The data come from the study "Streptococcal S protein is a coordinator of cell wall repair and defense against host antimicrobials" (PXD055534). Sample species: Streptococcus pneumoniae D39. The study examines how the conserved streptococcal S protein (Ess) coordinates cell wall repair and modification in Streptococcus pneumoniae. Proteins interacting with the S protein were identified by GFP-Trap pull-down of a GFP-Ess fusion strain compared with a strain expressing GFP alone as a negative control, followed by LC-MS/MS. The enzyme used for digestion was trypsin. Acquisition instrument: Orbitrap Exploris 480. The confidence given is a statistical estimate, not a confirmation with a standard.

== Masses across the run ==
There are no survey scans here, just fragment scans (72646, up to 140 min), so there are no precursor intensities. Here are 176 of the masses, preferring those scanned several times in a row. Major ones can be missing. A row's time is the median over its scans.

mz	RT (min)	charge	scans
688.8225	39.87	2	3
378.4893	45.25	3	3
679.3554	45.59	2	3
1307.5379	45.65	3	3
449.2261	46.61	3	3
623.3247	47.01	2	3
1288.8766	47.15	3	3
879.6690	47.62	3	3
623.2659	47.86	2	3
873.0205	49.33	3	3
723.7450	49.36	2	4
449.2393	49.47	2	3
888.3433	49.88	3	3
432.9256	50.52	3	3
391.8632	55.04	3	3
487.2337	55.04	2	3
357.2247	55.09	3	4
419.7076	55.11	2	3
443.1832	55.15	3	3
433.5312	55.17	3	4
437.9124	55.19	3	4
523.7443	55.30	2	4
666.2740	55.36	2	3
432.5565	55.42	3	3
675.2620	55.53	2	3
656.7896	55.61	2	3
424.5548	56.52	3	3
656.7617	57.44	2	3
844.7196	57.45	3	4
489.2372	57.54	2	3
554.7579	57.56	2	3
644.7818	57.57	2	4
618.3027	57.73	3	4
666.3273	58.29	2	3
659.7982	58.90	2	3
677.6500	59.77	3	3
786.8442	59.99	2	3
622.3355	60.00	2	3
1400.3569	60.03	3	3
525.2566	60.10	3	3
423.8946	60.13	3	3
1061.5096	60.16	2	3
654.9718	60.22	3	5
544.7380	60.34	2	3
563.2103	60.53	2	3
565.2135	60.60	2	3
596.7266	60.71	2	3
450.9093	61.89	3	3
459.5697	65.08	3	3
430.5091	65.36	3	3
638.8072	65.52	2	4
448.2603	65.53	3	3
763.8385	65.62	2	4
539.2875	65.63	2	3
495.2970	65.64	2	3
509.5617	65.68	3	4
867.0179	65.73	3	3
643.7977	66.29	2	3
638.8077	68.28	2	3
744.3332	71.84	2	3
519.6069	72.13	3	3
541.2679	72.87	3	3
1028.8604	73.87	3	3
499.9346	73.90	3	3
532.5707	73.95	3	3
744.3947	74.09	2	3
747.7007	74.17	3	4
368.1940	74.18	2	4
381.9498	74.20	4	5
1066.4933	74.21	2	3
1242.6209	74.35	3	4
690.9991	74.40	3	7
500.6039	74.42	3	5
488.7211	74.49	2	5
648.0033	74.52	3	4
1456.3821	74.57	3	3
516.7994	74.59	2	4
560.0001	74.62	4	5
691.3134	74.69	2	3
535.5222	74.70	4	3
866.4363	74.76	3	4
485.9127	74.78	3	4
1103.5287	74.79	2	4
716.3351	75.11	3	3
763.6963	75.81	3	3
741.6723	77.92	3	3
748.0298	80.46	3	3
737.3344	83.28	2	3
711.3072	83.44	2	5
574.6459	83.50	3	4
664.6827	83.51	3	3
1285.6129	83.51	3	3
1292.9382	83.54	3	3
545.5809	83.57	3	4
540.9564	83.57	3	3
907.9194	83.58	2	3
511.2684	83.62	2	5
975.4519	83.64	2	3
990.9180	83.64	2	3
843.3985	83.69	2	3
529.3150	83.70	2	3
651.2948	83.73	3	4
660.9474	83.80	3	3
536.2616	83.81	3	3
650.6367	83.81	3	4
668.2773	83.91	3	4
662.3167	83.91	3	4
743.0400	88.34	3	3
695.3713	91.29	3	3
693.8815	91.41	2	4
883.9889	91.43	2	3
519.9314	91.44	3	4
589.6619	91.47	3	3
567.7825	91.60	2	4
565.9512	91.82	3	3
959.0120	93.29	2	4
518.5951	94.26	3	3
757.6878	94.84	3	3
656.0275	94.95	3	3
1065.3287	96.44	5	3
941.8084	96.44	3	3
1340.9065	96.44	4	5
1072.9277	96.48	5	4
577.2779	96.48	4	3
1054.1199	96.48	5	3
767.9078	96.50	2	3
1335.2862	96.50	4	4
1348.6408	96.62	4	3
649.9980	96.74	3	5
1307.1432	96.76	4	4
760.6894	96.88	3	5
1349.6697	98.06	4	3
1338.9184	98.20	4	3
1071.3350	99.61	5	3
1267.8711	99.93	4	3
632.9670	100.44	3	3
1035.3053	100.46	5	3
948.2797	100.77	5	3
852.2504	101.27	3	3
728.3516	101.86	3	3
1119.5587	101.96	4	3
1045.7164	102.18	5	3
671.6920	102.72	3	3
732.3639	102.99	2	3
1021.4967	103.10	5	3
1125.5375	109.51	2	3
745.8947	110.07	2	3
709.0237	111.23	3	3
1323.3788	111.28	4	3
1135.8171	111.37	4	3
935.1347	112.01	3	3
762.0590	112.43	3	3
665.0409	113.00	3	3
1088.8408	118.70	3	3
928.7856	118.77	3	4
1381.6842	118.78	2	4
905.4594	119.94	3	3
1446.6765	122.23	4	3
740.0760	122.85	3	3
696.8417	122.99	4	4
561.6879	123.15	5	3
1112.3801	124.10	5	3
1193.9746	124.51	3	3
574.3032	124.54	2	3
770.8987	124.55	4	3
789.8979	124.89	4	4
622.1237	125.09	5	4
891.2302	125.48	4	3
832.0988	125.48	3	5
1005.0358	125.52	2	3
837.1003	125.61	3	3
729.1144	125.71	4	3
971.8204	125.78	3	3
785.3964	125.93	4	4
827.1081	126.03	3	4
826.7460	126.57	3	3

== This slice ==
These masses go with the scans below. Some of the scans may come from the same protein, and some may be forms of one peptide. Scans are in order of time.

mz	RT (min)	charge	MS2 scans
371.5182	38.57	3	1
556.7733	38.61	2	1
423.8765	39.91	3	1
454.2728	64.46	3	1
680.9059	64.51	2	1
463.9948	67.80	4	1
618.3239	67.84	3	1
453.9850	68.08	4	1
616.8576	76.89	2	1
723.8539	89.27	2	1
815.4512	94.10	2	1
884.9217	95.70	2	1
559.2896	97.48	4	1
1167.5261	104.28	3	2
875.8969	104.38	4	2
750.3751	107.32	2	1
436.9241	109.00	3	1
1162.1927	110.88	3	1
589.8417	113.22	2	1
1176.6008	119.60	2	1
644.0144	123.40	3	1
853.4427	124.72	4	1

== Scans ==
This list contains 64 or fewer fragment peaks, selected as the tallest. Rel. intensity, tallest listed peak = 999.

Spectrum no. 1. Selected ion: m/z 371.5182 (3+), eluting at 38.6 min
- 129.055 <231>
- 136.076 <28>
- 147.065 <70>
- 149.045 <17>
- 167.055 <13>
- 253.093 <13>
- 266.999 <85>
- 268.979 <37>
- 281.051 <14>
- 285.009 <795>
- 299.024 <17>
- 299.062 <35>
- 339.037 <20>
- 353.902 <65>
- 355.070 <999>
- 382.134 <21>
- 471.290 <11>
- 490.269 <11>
Plausible peptides:
1. DHELQPM(ox)VK 0.90
Protein: DegV domain-containing protein spr1019 (spr1019, Q8DPT4) (or a close relative)
Explained peaks:
ion	m/z
b3	382.134
b2	253.093
y4	490.269

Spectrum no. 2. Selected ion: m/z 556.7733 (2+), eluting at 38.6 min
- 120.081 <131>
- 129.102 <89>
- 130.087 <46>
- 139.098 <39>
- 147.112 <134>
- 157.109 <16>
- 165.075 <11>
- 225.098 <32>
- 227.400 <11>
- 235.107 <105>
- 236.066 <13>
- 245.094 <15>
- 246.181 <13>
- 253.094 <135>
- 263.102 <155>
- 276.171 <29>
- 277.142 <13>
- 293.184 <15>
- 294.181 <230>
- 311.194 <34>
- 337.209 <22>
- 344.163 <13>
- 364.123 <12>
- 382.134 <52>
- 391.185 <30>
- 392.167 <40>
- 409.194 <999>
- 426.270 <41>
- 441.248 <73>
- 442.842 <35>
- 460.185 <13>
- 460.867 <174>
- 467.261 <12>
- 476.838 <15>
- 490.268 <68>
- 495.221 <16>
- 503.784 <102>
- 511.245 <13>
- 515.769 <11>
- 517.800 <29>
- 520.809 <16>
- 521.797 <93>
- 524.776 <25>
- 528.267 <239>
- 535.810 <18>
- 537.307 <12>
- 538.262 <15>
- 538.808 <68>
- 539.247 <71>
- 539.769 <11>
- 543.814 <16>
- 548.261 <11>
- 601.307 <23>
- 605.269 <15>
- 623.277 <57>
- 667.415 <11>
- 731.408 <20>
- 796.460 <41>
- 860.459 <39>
Same neutral mass as scan 1, in a different charge state and at about the same time. Shared peaks include that scan's b2, b3 and y4.
Plausible peptides:
1. DHELQPM(ox)VK 0.99
Protein: DegV domain-containing protein spr1019 (spr1019, Q8DPT4) (or a close relative)
Explained peaks:
ion	m/z
b2	253.094
y1	147.112
y1-H2O	129.102
y4	490.268
b5	623.277
b3	382.134
y1-NH3	130.087
y4-CH4SO	426.270
y7-CH4SO	796.460
y7	860.459
a2	225.098
precursor-CH4SO 2+	524.776
y5-NH3	601.307
y6	731.408
b4	495.221
b5-H2O	605.269
y2	246.181
b3-H2O	364.123
y6-CH4SO	667.415
precursor-NH3 2+	548.261

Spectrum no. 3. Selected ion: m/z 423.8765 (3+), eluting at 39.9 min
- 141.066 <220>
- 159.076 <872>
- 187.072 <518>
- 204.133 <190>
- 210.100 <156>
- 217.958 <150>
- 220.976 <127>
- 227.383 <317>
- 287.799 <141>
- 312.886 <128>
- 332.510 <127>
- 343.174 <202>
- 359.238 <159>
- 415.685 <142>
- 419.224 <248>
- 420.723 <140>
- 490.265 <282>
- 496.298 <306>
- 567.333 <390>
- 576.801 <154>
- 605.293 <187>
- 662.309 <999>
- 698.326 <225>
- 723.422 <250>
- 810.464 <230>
Plausible peptides:
1. TNDESGVAHAIR 0.90
Protein: Cof family protein (SPD_1146, A0A0H2ZR06)
Explained peaks:
ion	m/z
y5	567.333
y4	496.298
y7	723.422
y3	359.238

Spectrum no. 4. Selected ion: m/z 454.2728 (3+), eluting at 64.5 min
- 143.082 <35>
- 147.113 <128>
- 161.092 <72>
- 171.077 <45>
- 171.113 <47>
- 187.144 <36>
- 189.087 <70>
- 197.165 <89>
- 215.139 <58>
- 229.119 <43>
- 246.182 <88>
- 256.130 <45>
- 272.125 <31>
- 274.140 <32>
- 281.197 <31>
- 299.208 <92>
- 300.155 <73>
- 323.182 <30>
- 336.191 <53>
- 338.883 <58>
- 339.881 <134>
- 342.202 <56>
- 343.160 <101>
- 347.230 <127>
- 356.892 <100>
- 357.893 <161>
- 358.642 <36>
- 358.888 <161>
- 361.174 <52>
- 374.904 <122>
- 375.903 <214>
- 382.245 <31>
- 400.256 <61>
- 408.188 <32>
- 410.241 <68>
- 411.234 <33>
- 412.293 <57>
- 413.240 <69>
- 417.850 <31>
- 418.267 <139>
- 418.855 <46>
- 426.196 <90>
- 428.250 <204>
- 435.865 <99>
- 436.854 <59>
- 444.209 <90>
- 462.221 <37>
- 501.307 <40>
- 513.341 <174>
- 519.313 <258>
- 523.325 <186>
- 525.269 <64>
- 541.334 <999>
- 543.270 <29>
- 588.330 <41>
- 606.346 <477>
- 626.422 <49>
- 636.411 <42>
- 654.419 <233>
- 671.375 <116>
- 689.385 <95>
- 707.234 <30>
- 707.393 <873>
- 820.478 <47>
Plausible peptides:
1. KAVELITSTATVK 0.99
Protein: Trigger factor (tig, Q04M73)
Explained peaks:
ion	m/z
b5	541.334
y7	707.393
y6	606.346
y5	519.313
b6	654.419
b4	428.250
b5-H2O	523.325
a5	513.341
y4	418.267
y1	147.113
y3	347.230
y7-H2O	689.385
b3	299.208
y2	246.182
internal AVE	300.155
internal TS-CO	161.092
internal TS	189.087
b8-NH3 2+	413.240
b4-H2O	410.241
y4-H2O	400.256
internal IT	215.139
internal VEL	342.202
internal TSTA	361.174
a6	626.422
internal AV	171.113
y8	820.478
internal TS-H2O	171.077
internal TAT-H2O	256.130
internal VE	229.119
b6-H2O	636.411
y6-H2O	588.330
y5-H2O	501.307
internal IT-CO	187.144
internal TAT	274.140
b3-H2O	281.197

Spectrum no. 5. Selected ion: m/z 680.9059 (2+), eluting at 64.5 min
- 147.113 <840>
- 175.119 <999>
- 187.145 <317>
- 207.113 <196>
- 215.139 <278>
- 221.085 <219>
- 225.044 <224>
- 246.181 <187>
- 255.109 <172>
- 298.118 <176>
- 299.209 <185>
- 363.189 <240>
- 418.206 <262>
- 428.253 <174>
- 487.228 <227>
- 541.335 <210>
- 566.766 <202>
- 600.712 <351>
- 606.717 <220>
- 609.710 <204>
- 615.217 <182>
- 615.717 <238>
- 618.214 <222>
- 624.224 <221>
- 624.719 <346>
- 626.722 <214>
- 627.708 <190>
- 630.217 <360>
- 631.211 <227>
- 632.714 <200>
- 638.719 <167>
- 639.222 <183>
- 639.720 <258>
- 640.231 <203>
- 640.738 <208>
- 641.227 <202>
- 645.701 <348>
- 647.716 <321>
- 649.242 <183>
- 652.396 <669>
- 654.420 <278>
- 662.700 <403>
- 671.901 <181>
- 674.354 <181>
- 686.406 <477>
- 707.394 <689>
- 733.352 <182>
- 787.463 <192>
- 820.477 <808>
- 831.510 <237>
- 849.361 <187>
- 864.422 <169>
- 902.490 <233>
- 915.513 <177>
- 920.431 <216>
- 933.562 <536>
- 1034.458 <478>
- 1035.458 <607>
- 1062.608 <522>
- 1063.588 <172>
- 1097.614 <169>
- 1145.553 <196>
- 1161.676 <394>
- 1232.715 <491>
Same neutral mass as scan 4, in a different charge state and at about the same time. Recurring here: that scan's b3, b4, b5, b6, y1, y2, y7 and y8.
Plausible peptides:
1. KAVELITSTATVK 0.99
Protein: Trigger factor (tig, Q04M73)
Explained peaks:
ion	m/z
y1	147.113
y8	820.477
y7	707.394
y9	933.562
y10	1062.608
y12	1232.715
y11	1161.676
b6	654.420
b5	541.335
y2	246.181
b3	299.209
precursor-H2O 2+	671.901
b4	428.253
b11-H2O	1097.614

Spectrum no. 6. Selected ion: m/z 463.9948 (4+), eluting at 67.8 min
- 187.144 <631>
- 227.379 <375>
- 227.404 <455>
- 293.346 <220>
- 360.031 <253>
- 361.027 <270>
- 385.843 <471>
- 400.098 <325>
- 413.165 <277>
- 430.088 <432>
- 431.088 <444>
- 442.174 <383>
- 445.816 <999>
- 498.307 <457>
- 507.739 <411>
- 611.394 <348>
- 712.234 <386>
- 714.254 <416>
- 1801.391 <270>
Plausible peptides:
1. IREVILDPSHTQMDAK 0.60
Protein: Thymidylate kinase (tmk, Q04KZ0), if the peptide is right
Explained peaks:
ion	m/z
b4	498.307
y9 2+	507.739
b5	611.394

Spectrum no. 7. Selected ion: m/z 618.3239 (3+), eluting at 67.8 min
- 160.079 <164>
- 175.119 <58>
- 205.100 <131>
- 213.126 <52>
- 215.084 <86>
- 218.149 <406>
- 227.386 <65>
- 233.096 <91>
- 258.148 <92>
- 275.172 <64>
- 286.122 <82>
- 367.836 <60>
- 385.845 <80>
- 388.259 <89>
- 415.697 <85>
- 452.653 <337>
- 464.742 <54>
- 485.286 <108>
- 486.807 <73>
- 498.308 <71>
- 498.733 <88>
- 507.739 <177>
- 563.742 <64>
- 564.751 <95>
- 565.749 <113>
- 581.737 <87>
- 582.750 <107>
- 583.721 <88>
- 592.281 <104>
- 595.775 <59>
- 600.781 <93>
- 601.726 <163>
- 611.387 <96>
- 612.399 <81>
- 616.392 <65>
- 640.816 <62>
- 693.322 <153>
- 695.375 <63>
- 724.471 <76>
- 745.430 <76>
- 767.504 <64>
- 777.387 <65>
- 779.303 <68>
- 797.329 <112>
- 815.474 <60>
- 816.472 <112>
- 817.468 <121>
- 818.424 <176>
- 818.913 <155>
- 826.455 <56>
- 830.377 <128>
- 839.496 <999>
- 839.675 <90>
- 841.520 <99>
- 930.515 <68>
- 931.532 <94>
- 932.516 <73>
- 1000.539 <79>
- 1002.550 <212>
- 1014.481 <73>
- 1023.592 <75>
Plausible peptides:
1. IREVILDPSHTQMDAK 0.99
Protein: Thymidylate kinase (tmk, Q04KZ0)
Explained peaks:
ion	m/z
b7	839.496
y2	218.149
y9 2+	507.739
b14 2+	818.424
y6	693.322
y7	830.377
y5	592.281
b5	611.387
y9-H2O 2+	498.733
y7 2+	415.697
b6	724.471
b9	1023.592
y9	1014.481
b4	498.308
b12 2+	695.375

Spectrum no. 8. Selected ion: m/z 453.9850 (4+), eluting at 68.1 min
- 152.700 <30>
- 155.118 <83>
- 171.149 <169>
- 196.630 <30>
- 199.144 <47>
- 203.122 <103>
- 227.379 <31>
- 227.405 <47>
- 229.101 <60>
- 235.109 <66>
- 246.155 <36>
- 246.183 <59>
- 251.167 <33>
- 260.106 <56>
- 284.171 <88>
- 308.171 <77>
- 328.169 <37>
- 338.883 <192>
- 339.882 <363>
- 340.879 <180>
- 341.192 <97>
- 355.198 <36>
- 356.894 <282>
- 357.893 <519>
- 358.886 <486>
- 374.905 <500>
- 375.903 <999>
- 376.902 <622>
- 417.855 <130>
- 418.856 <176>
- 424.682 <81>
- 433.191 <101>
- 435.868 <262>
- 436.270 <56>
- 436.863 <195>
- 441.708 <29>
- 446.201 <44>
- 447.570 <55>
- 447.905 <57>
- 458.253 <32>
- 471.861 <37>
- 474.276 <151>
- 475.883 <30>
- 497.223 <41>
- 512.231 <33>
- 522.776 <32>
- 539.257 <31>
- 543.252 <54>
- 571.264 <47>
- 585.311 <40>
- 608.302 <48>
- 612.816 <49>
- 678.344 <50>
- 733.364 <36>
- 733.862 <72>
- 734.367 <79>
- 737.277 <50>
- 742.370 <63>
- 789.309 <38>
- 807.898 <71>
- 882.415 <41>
Plausible peptides:
1. VVMQMKDHELQPMVK 0.90
Protein: DegV domain-containing protein spr1019 (spr1019, Q8DPT4)
Explained peaks:
ion	m/z
a2	171.149
y4	474.276
y12-NH3 2+ 13C	734.367
y12-NH3 2+	733.862
y13 2+	807.898
y12 2+	742.370
y2	246.183
y11 2+	678.344
y10 2+	612.816
b5-H2O	571.264
b2	199.144
y5-NH3	585.311
y12-H2O 2+	733.364

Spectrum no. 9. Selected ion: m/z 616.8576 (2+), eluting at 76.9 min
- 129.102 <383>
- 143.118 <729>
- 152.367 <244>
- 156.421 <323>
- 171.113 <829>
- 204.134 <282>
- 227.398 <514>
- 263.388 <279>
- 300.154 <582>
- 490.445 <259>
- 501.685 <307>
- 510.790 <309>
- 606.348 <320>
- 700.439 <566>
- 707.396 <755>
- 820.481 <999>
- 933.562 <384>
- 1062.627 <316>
Against scan 4, this peptide measures about 128.10 Da lighter. Shared peaks include that scan's y6, y7 and y8. Shifted by that mass: scan 4's b3 to 171.113 (b2 here), b4 to 300.154 (b3 here).
Plausible peptides:
1. AVELITSTATVK 0.90
Protein: Trigger factor (tig, Q04M73)
Explained peaks:
ion	m/z
y8	820.481
b2	171.113
y7	707.396
a2	143.118
b3	300.154
y9	933.562
y1-H2O	129.102
y6	606.348

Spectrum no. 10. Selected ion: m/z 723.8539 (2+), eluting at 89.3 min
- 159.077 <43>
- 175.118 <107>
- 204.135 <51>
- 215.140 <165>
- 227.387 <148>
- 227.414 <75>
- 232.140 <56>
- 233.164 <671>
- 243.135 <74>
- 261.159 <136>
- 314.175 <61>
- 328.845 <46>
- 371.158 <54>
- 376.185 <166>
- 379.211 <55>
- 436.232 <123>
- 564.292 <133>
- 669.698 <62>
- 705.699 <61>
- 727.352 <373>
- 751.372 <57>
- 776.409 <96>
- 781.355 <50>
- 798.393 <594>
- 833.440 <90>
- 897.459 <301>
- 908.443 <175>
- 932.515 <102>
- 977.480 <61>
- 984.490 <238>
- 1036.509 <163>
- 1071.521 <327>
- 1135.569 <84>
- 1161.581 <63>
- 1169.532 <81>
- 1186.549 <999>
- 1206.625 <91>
Plausible peptides:
1. FIDSSVAYQGFGR 0.99
Protein: Thymidylate kinase (tmk, Q04KZ0)
Explained peaks:
ion	m/z
y11	1186.549
a2	233.164
y7	798.393
y6	727.352
y10	1071.521
y8	897.459
y9	984.490
b3	376.185
b2	261.159
y5	564.292
y4	436.232
y1	175.118
y11-NH3	1169.532
y2	232.140
y3	379.211
y7-NH3	781.355

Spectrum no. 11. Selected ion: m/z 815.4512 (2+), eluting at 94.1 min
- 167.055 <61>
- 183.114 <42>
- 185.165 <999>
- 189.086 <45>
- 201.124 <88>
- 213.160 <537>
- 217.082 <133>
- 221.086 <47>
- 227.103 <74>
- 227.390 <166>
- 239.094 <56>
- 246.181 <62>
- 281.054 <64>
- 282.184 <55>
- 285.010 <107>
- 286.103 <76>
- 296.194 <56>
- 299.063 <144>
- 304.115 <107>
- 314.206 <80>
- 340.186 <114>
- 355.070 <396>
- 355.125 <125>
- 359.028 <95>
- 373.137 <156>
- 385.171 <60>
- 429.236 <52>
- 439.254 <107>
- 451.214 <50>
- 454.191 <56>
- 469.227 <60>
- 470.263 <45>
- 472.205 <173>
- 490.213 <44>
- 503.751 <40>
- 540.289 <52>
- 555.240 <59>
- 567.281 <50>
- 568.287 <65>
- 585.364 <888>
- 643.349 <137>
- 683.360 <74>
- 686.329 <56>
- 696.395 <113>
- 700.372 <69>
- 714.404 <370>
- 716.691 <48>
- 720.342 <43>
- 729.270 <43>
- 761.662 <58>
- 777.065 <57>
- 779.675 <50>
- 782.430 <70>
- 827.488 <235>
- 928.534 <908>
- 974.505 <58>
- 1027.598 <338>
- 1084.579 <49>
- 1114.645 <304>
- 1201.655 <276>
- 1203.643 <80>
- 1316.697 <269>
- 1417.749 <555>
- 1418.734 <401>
Plausible peptides:
1. IVTDSSVTIEPELVK 0.99
Protein: DegV domain-containing protein spr1019 (spr1019, Q8DPT4) (or a close relative)
Explained peaks:
ion	m/z
a2	185.165
y8	928.534
y5	585.364
y13	1417.749
b2	213.160
y6	714.404
y9	1027.598
y10	1114.645
y11	1201.655
y12	1316.697
y7	827.488
internal TD	217.082
internal IEP	340.186
y6-H2O	696.395
internal TDS	304.115
internal PELV	439.254
internal VT	201.124
b3	314.206
internal TDS-H2O	286.103
internal EP	227.103
y13-H2O 2+	700.372
y2	246.181
internal IEPE	469.227
b3-H2O	296.194
b4	429.236
internal TD-CO	189.086
internal VT-H2O	183.114

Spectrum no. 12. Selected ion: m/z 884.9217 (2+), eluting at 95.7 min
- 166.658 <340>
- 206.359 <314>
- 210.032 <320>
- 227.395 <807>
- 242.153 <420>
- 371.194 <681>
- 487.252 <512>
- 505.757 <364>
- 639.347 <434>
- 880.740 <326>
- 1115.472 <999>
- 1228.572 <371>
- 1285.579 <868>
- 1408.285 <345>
Plausible peptides:
1. AVAEIGISYSGSDDWAK 0.90
Protein: DegV domain-containing protein spr1019 (spr1019, Q8DPT4) (or a close relative)
Explained peaks:
ion	m/z
y10	1115.472
y12	1285.579
b4	371.194
b3	242.153
y11	1228.572

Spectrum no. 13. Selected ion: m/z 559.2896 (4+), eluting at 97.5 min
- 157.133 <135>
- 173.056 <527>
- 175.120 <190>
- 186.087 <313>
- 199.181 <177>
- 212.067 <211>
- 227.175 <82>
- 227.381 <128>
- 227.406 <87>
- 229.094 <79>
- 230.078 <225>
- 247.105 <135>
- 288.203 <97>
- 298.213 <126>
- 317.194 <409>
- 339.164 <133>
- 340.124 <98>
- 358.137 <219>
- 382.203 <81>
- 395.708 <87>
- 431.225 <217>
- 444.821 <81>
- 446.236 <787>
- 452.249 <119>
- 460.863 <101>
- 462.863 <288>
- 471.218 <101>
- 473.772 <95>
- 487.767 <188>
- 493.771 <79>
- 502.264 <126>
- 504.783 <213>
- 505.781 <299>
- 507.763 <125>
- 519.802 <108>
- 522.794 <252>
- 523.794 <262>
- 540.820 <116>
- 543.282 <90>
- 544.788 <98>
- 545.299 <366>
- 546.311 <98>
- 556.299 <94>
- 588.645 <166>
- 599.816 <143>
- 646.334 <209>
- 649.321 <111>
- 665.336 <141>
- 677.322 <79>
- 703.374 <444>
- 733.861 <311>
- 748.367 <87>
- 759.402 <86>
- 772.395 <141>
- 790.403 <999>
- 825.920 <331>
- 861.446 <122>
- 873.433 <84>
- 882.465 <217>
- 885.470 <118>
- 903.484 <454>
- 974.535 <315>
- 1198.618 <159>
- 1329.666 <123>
Plausible peptides:
1. DGGQILAIHMSHALSGTVEAAR 0.99
Protein: DegV domain-containing protein spr1019 (spr1019, Q8DPT4) (or a close relative)
Explained peaks:
ion	m/z
y8	790.403
y4	446.236
b2	173.056
y9	903.484
y7	703.374
y3	317.194
y5	545.299
y16 2+	825.920
y10	974.535
internal GQ	186.087
y14 2+	733.861
b3	230.078
b4	358.137
y17 2+	882.465
b3-H2O	212.067
y1	175.120
y10 2+	487.767
internal IL-CO	199.181
y17 3+	588.645
y12	1198.618
y12 2+	599.816
y8-H2O	772.395
y13 2+	665.336
internal ILA	298.213
y13	1329.666
y9 2+	452.249
y9-H2O	885.470
b5	471.218
b4-H2O	340.124
y11 2+	556.299
y8 2+	395.708
internal IL	227.175

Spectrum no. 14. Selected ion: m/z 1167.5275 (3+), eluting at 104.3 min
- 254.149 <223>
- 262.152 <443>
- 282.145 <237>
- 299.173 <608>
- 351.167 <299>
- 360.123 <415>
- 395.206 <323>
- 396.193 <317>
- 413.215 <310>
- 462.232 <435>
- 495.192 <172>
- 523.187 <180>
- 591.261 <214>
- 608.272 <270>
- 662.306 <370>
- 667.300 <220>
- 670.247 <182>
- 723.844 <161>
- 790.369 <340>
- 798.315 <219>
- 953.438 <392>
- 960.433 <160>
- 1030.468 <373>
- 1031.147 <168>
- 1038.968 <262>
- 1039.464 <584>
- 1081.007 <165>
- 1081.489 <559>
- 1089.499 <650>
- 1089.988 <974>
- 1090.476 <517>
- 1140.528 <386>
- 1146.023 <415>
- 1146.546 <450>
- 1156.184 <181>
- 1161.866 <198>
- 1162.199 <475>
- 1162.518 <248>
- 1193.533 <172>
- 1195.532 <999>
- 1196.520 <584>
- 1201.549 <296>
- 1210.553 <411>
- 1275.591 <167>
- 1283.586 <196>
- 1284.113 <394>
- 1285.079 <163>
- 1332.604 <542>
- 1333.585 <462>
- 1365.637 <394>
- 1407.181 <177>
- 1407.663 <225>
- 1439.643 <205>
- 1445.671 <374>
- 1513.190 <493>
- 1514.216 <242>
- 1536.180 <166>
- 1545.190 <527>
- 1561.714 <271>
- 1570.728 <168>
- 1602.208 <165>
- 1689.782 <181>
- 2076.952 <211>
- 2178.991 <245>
Plausible peptides:
1. QGINPDM(ox)YFQITGTTQEDLHNQYQAEAESR 0.99
Protein: Trigger factor (tig, Q04M73)
Explained peaks:
ion	m/z
y10	1195.532
y19 2+	1089.499
b3	299.173
y18 2+ 13C	1039.464
y9	1081.489
y11	1332.604
precursor-NH3 3+ 13C	1162.199
y2	262.152
y4	462.232
y20 2+	1146.023
internal PDM(ox)	360.123
b21 2+	1210.553
y8	953.438
y12	1445.671
y18-NH3 2+	1030.468
y6	662.306
y7	790.369
b4-H2O	395.206
b4-NH3	396.193
b4	413.215
b21-H2O 2+	1201.549
b6-NH3	608.272
y18 2+	1038.968
b3-NH3	282.145
internal PDM(ox)YFQ	798.315
y5	591.261
y18	2076.952
precursor-NH3 3+	1161.866
y22 2+	1283.586
internal PDM(ox)Y	523.187
y26-NH3 2+	1536.180

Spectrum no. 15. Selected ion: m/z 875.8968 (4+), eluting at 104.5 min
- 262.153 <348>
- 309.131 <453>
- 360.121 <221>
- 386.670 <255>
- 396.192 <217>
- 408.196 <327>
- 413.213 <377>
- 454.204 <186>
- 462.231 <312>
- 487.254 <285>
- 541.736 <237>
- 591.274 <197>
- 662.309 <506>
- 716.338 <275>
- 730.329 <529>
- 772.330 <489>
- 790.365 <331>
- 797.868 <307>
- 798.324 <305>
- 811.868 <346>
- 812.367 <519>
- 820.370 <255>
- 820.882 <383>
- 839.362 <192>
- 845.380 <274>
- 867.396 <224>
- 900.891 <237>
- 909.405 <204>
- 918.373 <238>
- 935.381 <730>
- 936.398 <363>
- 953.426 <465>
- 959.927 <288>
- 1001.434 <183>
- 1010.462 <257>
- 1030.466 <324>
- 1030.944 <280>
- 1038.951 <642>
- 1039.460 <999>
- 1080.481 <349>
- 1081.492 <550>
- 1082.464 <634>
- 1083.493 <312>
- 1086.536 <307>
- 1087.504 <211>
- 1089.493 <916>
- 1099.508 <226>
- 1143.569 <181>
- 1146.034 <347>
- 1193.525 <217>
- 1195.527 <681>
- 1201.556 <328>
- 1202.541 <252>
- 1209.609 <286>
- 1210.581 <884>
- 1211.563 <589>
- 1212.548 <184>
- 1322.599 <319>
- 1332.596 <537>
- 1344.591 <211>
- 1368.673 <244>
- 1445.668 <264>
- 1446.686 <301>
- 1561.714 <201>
The same neutral mass as scan 14, at another charge and at about the same time. The peaks in common include that scan's y8, y9, y10, y11, y12, y18 2+, y19 2+ and y20 2+.
Plausible peptides:
1. QGINPDM(ox)YFQITGTTQEDLHNQYQAEAESR 0.99
Protein: Trigger factor (tig, Q04M73)
Explained peaks:
ion	m/z
y18 2+ 13C	1039.460
y19 2+	1089.493
b8	935.381
y10	1195.527
y18 2+	1038.951
b9	1082.464
y9	1081.492
y11	1332.596
y6	662.309
b7	772.330
y8	953.426
b4	413.213
y8-NH3	936.398
y19-H2O 2+	1080.481
y2	262.153
y20 2+	1146.034
y7	790.365
b21-H2O 2+	1201.556
y18-NH3 2+	1030.466
y4	462.231
y16 2+	959.927
y14 2+	845.380
y12	1445.668
y17 2+	1010.462
b8-NH3	918.373
y15-NH3 2+	900.891
internal PDM(ox)	360.121
b4-NH3	396.192
y15 2+	909.405
y5	591.274
y17-H2O 2+	1001.434

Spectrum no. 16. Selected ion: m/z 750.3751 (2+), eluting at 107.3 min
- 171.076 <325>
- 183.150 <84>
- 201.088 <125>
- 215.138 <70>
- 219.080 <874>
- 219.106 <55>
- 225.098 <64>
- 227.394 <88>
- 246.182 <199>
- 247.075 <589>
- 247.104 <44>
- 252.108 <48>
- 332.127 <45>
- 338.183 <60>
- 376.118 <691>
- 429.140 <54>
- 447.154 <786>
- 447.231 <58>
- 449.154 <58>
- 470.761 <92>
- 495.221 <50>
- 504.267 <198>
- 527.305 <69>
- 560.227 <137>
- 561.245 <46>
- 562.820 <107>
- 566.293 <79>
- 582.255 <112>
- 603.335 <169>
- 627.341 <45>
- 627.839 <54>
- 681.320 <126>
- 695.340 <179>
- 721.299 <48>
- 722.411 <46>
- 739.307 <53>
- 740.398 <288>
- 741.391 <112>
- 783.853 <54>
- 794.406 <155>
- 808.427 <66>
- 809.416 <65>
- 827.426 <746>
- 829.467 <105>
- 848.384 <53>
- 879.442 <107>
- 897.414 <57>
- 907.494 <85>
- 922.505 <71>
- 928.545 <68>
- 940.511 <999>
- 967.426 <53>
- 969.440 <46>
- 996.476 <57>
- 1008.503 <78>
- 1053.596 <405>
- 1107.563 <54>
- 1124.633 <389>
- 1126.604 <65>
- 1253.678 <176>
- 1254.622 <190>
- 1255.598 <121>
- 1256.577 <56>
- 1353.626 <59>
Plausible peptides:
1. DMEAILSHVEEVK 0.99
Protein: DegV domain-containing protein spr1019 (spr1019, Q8DPT4) (or a close relative)
Explained peaks:
ion	m/z
y8	940.511
a2	219.080
b4	447.154
y7	827.426
b3	376.118
b2	247.075
y9	1053.596
y10	1124.633
y6	740.398
y2	246.182
y4	504.267
y11	1253.678
y5	603.335
internal EA	201.088
y10 2+	562.820
y8 2+	470.761
y8-H2O	922.505
y9 2+	527.305
y7-H2O	809.416
internal SH	225.098
internal LSH	338.183
b12	1353.626
b9	996.476
b8	897.414
b4-H2O	429.140
y11 2+ 13C	627.839
internal HVEE	495.221
internal MEA	332.127
y11 2+	627.341

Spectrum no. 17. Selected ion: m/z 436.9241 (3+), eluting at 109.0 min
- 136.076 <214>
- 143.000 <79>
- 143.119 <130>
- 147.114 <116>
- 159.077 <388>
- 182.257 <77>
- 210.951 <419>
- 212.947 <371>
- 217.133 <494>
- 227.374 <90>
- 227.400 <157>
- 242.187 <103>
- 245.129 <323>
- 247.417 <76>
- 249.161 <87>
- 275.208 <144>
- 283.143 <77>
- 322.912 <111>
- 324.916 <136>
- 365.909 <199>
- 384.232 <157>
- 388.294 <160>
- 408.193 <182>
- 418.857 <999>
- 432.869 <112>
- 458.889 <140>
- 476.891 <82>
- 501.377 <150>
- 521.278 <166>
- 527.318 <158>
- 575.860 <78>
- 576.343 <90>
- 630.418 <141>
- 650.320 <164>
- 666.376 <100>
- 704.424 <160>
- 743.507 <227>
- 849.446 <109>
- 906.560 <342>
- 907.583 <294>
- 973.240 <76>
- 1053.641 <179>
Plausible peptides:
1. SAPFYLELLKK 0.99
Protein: Cof family protein (SPD_1146, A0A0H2ZR06)
Explained peaks:
ion	m/z
b2	159.077
y7	906.560
y6	743.507
imm. Y	136.076
internal PFY	408.193
y8	1053.641
internal PFYL	521.278
internal PFYLE	650.320
y3	388.294
y8 2+	527.318
y9 3+	384.232
y4	501.377
y2	275.208
y5	630.418
y1	147.114

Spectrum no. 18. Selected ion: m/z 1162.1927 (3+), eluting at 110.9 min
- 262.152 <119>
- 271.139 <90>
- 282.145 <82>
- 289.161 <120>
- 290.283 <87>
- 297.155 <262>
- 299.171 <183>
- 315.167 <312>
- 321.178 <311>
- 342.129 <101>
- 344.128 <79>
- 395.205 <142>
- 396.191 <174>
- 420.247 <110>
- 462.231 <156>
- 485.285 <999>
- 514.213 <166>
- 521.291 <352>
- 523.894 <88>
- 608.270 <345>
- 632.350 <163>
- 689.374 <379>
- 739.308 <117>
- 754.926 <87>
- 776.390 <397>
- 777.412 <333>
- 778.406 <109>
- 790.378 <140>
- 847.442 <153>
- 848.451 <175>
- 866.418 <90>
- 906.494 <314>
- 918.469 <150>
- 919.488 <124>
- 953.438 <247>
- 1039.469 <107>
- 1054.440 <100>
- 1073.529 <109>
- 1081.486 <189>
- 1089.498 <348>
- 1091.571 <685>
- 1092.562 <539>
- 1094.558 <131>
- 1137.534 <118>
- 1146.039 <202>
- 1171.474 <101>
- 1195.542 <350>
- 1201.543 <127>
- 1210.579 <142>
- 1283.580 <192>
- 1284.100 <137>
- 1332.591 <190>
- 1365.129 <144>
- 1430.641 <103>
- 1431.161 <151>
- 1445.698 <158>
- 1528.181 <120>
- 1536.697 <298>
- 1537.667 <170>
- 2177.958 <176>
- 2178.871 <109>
Relative to scan 15, this peptide measures about 16.00 Da lighter. The peaks in common include scan 15's y7, y8, y9, y10, y11, y12, y19 2+ and y20 2+.
Plausible peptides:
1. QGINPDMYFQITGTTQEDLHNQYQAEAESR 0.99
Protein: Trigger factor (tig, Q04M73)
Explained peaks:
ion	m/z
y10	1195.542
y19 2+	1089.498
b6-NH3	608.270
y26 2+	1536.697
y8	953.438
y20 2+	1146.039
y22 2+	1283.580
y11	1332.591
y9	1081.486
b3	299.171
y19	2177.958
b4-NH3	396.191
y12	1445.698
y4	462.231
y23 2+	1365.129
b4-H2O	395.205
y7	790.378
y21-NH3 2+	1201.543
y26-NH3 2+	1528.181
y2	262.152
y20-NH3 2+	1137.534
b7-NH3	739.308
y24 2+	1430.641
b3-NH3	282.145
internal PDM	344.128

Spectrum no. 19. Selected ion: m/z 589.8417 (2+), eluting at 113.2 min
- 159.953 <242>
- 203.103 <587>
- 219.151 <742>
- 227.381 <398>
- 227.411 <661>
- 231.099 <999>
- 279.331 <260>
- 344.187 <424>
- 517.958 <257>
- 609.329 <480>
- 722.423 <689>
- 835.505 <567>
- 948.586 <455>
Plausible peptides:
1. TELLLYIASR 0.90
Protein: Thymidylate kinase (tmk, Q04KZ0)
Explained peaks:
ion	m/z
b2	231.099
y6	722.423
a2	203.103
y7	835.505
y5	609.329
y8	948.586
b3	344.187

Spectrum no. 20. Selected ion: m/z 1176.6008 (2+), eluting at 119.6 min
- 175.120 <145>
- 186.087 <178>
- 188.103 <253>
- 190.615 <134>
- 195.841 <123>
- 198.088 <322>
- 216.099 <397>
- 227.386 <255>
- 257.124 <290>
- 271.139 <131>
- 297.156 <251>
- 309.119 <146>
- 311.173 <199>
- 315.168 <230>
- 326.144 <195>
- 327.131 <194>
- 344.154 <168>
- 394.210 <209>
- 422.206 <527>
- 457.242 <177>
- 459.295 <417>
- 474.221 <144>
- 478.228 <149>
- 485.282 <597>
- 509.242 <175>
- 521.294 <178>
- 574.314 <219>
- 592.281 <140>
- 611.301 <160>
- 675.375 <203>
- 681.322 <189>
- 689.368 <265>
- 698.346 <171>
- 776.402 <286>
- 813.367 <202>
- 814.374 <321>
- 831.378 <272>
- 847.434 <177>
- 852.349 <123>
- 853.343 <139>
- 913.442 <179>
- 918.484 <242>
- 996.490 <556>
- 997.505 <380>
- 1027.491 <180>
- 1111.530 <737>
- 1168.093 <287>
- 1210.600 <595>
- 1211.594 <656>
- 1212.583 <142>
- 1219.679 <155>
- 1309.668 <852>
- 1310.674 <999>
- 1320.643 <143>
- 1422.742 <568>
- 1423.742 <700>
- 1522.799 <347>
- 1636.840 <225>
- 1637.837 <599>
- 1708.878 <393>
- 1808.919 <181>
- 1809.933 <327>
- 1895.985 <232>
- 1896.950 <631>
Plausible peptides:
1. QGASLSTADVIVVDSSFTDQALK 0.99
Protein: DegV domain-containing protein spr1019 (spr1019, Q8DPT4)
Explained peaks:
ion	m/z
y12 13C	1310.674
y12	1309.668
y10	1111.530
y13 13C	1423.742
y11 13C	1211.594
y11	1210.600
y13	1422.742
y9	996.490
y4	459.295
internal GAS	216.099
y17 13C	1809.933
internal GAS-H2O	198.088
b3	257.124
precursor-NH3 2+	1168.093
b9	831.378
y18	1895.985
y15	1636.840
y5	574.314
y6	675.375
b9-H2O	813.367
b4-H2O	326.144
b4-NH3	327.131
y17	1808.919
b10-NH3	913.442
b2	186.087
b5	457.242
b8-H2O	698.346
b4	344.154

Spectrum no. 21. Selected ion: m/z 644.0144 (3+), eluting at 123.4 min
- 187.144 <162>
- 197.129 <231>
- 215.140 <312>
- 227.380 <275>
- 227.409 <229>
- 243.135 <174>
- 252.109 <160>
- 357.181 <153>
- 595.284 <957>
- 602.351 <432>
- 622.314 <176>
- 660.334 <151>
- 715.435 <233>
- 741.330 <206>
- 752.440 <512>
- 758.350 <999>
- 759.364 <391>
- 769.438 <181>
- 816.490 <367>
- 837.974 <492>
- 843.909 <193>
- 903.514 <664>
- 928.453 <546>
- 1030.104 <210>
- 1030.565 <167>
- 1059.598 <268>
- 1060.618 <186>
Plausible peptides:
1. NHTELYIGVSTLENLVK 0.99
Protein: DegV domain-containing protein spr1019 (spr1019, Q8DPT4) (or a close relative)
Explained peaks:
ion	m/z
b6	758.350
b5	595.284
y8	903.514
b8	928.453
y5	602.351
y7	816.490
internal TL	215.140
y10	1059.598
y6	715.435
internal TL-H2O	197.129
internal EL	243.135
internal TL-CO	187.144
b2	252.109

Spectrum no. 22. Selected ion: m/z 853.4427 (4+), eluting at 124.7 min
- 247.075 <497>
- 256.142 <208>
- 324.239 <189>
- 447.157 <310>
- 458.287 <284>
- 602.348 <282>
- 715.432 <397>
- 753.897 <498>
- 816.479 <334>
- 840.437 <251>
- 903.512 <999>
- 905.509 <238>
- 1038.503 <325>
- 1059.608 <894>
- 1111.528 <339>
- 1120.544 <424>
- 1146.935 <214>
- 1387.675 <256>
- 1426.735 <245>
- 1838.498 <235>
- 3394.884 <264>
Compared with scan 21, this peptide measures about 1480.72 Da heavier. Shared peaks include that scan's y5, y6, y7, y8 and y10.
Plausible peptides:
1. DMEAILSHVEEVKNHTELYIGVSTLENLVK 0.90
Protein: DegV domain-containing protein spr1019 (spr1019, Q8DPT4) (or a close relative)
Explained peaks:
ion	m/z
y8	903.512
y10	1059.608
b2	247.075
y6	715.432
b19-NH3 2+	1111.528
y7	816.479
b18 2+	1038.503
b4	447.157
y5	602.348

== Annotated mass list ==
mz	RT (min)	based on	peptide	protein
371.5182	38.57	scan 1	DHELQPM(ox)VK	spr1019 (or a close relative)
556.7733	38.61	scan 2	DHELQPM(ox)VK	spr1019 (or a close relative)
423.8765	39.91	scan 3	TNDESGVAHAIR	Cof family protein (A0A0H2ZR06)
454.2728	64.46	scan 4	KAVELITSTATVK	tig
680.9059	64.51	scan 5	KAVELITSTATVK	tig
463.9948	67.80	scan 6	IREVILDPSHTQMDAK (uncertain)	tmk, if the peptide is right
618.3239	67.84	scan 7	IREVILDPSHTQMDAK	tmk
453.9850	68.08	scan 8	VVMQMKDHELQPMVK	spr1019
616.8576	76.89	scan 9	AVELITSTATVK	tig
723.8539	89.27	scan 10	FIDSSVAYQGFGR	tmk
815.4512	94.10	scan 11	IVTDSSVTIEPELVK	spr1019 (or a close relative)
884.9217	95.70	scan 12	AVAEIGISYSGSDDWAK	spr1019 (or a close relative)
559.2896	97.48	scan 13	DGGQILAIHMSHALSGTVEAAR	spr1019 (or a close relative)
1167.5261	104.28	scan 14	QGINPDM(ox)YFQITGTTQEDLHNQYQAEAESR	tig
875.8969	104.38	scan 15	QGINPDM(ox)YFQITGTTQEDLHNQYQAEAESR	tig
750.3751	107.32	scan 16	DMEAILSHVEEVK	spr1019 (or a close relative)
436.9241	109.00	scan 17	SAPFYLELLKK	Cof family protein (A0A0H2ZR06)
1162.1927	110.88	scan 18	QGINPDMYFQITGTTQEDLHNQYQAEAESR	tig
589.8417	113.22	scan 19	TELLLYIASR	tmk
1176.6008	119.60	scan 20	QGASLSTADVIVVDSSFTDQALK	spr1019
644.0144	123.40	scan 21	NHTELYIGVSTLENLVK	spr1019 (or a close relative)
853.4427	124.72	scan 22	DMEAILSHVEEVKNHTELYIGVSTLENLVK	spr1019 (or a close relative)

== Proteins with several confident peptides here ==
- Scans 1, 2, 8, 11, 12, 13, 16, 20, 21 and 22: 9 peptides of DegV domain-containing protein spr1019 (spr1019, Q8DPT4). These scans cover residues 6-20, 80-124, 139-168, 187-201 and 223-239 of its 279 residues. 7 of the peptides could also come from a close relative.
- Scans 3 and 17: 2 peptides of Cof family protein (SPD_1146, A0A0H2ZR06). These scans cover residues 182-192 and 253-264 of its 268 residues.
- Scans 4, 5, 9, 14, 15 and 18: 3 peptides of Trigger factor (tig, Q04M73). These scans cover residues 328-357 and 415-427 of its 427 residues.
- Scans 7, 10 and 19: 3 peptides of Thymidylate kinase (tmk, Q04KZ0). These scans cover residues 50-75 and 98-110 of its 212 residues. Scan 6 may belong here too.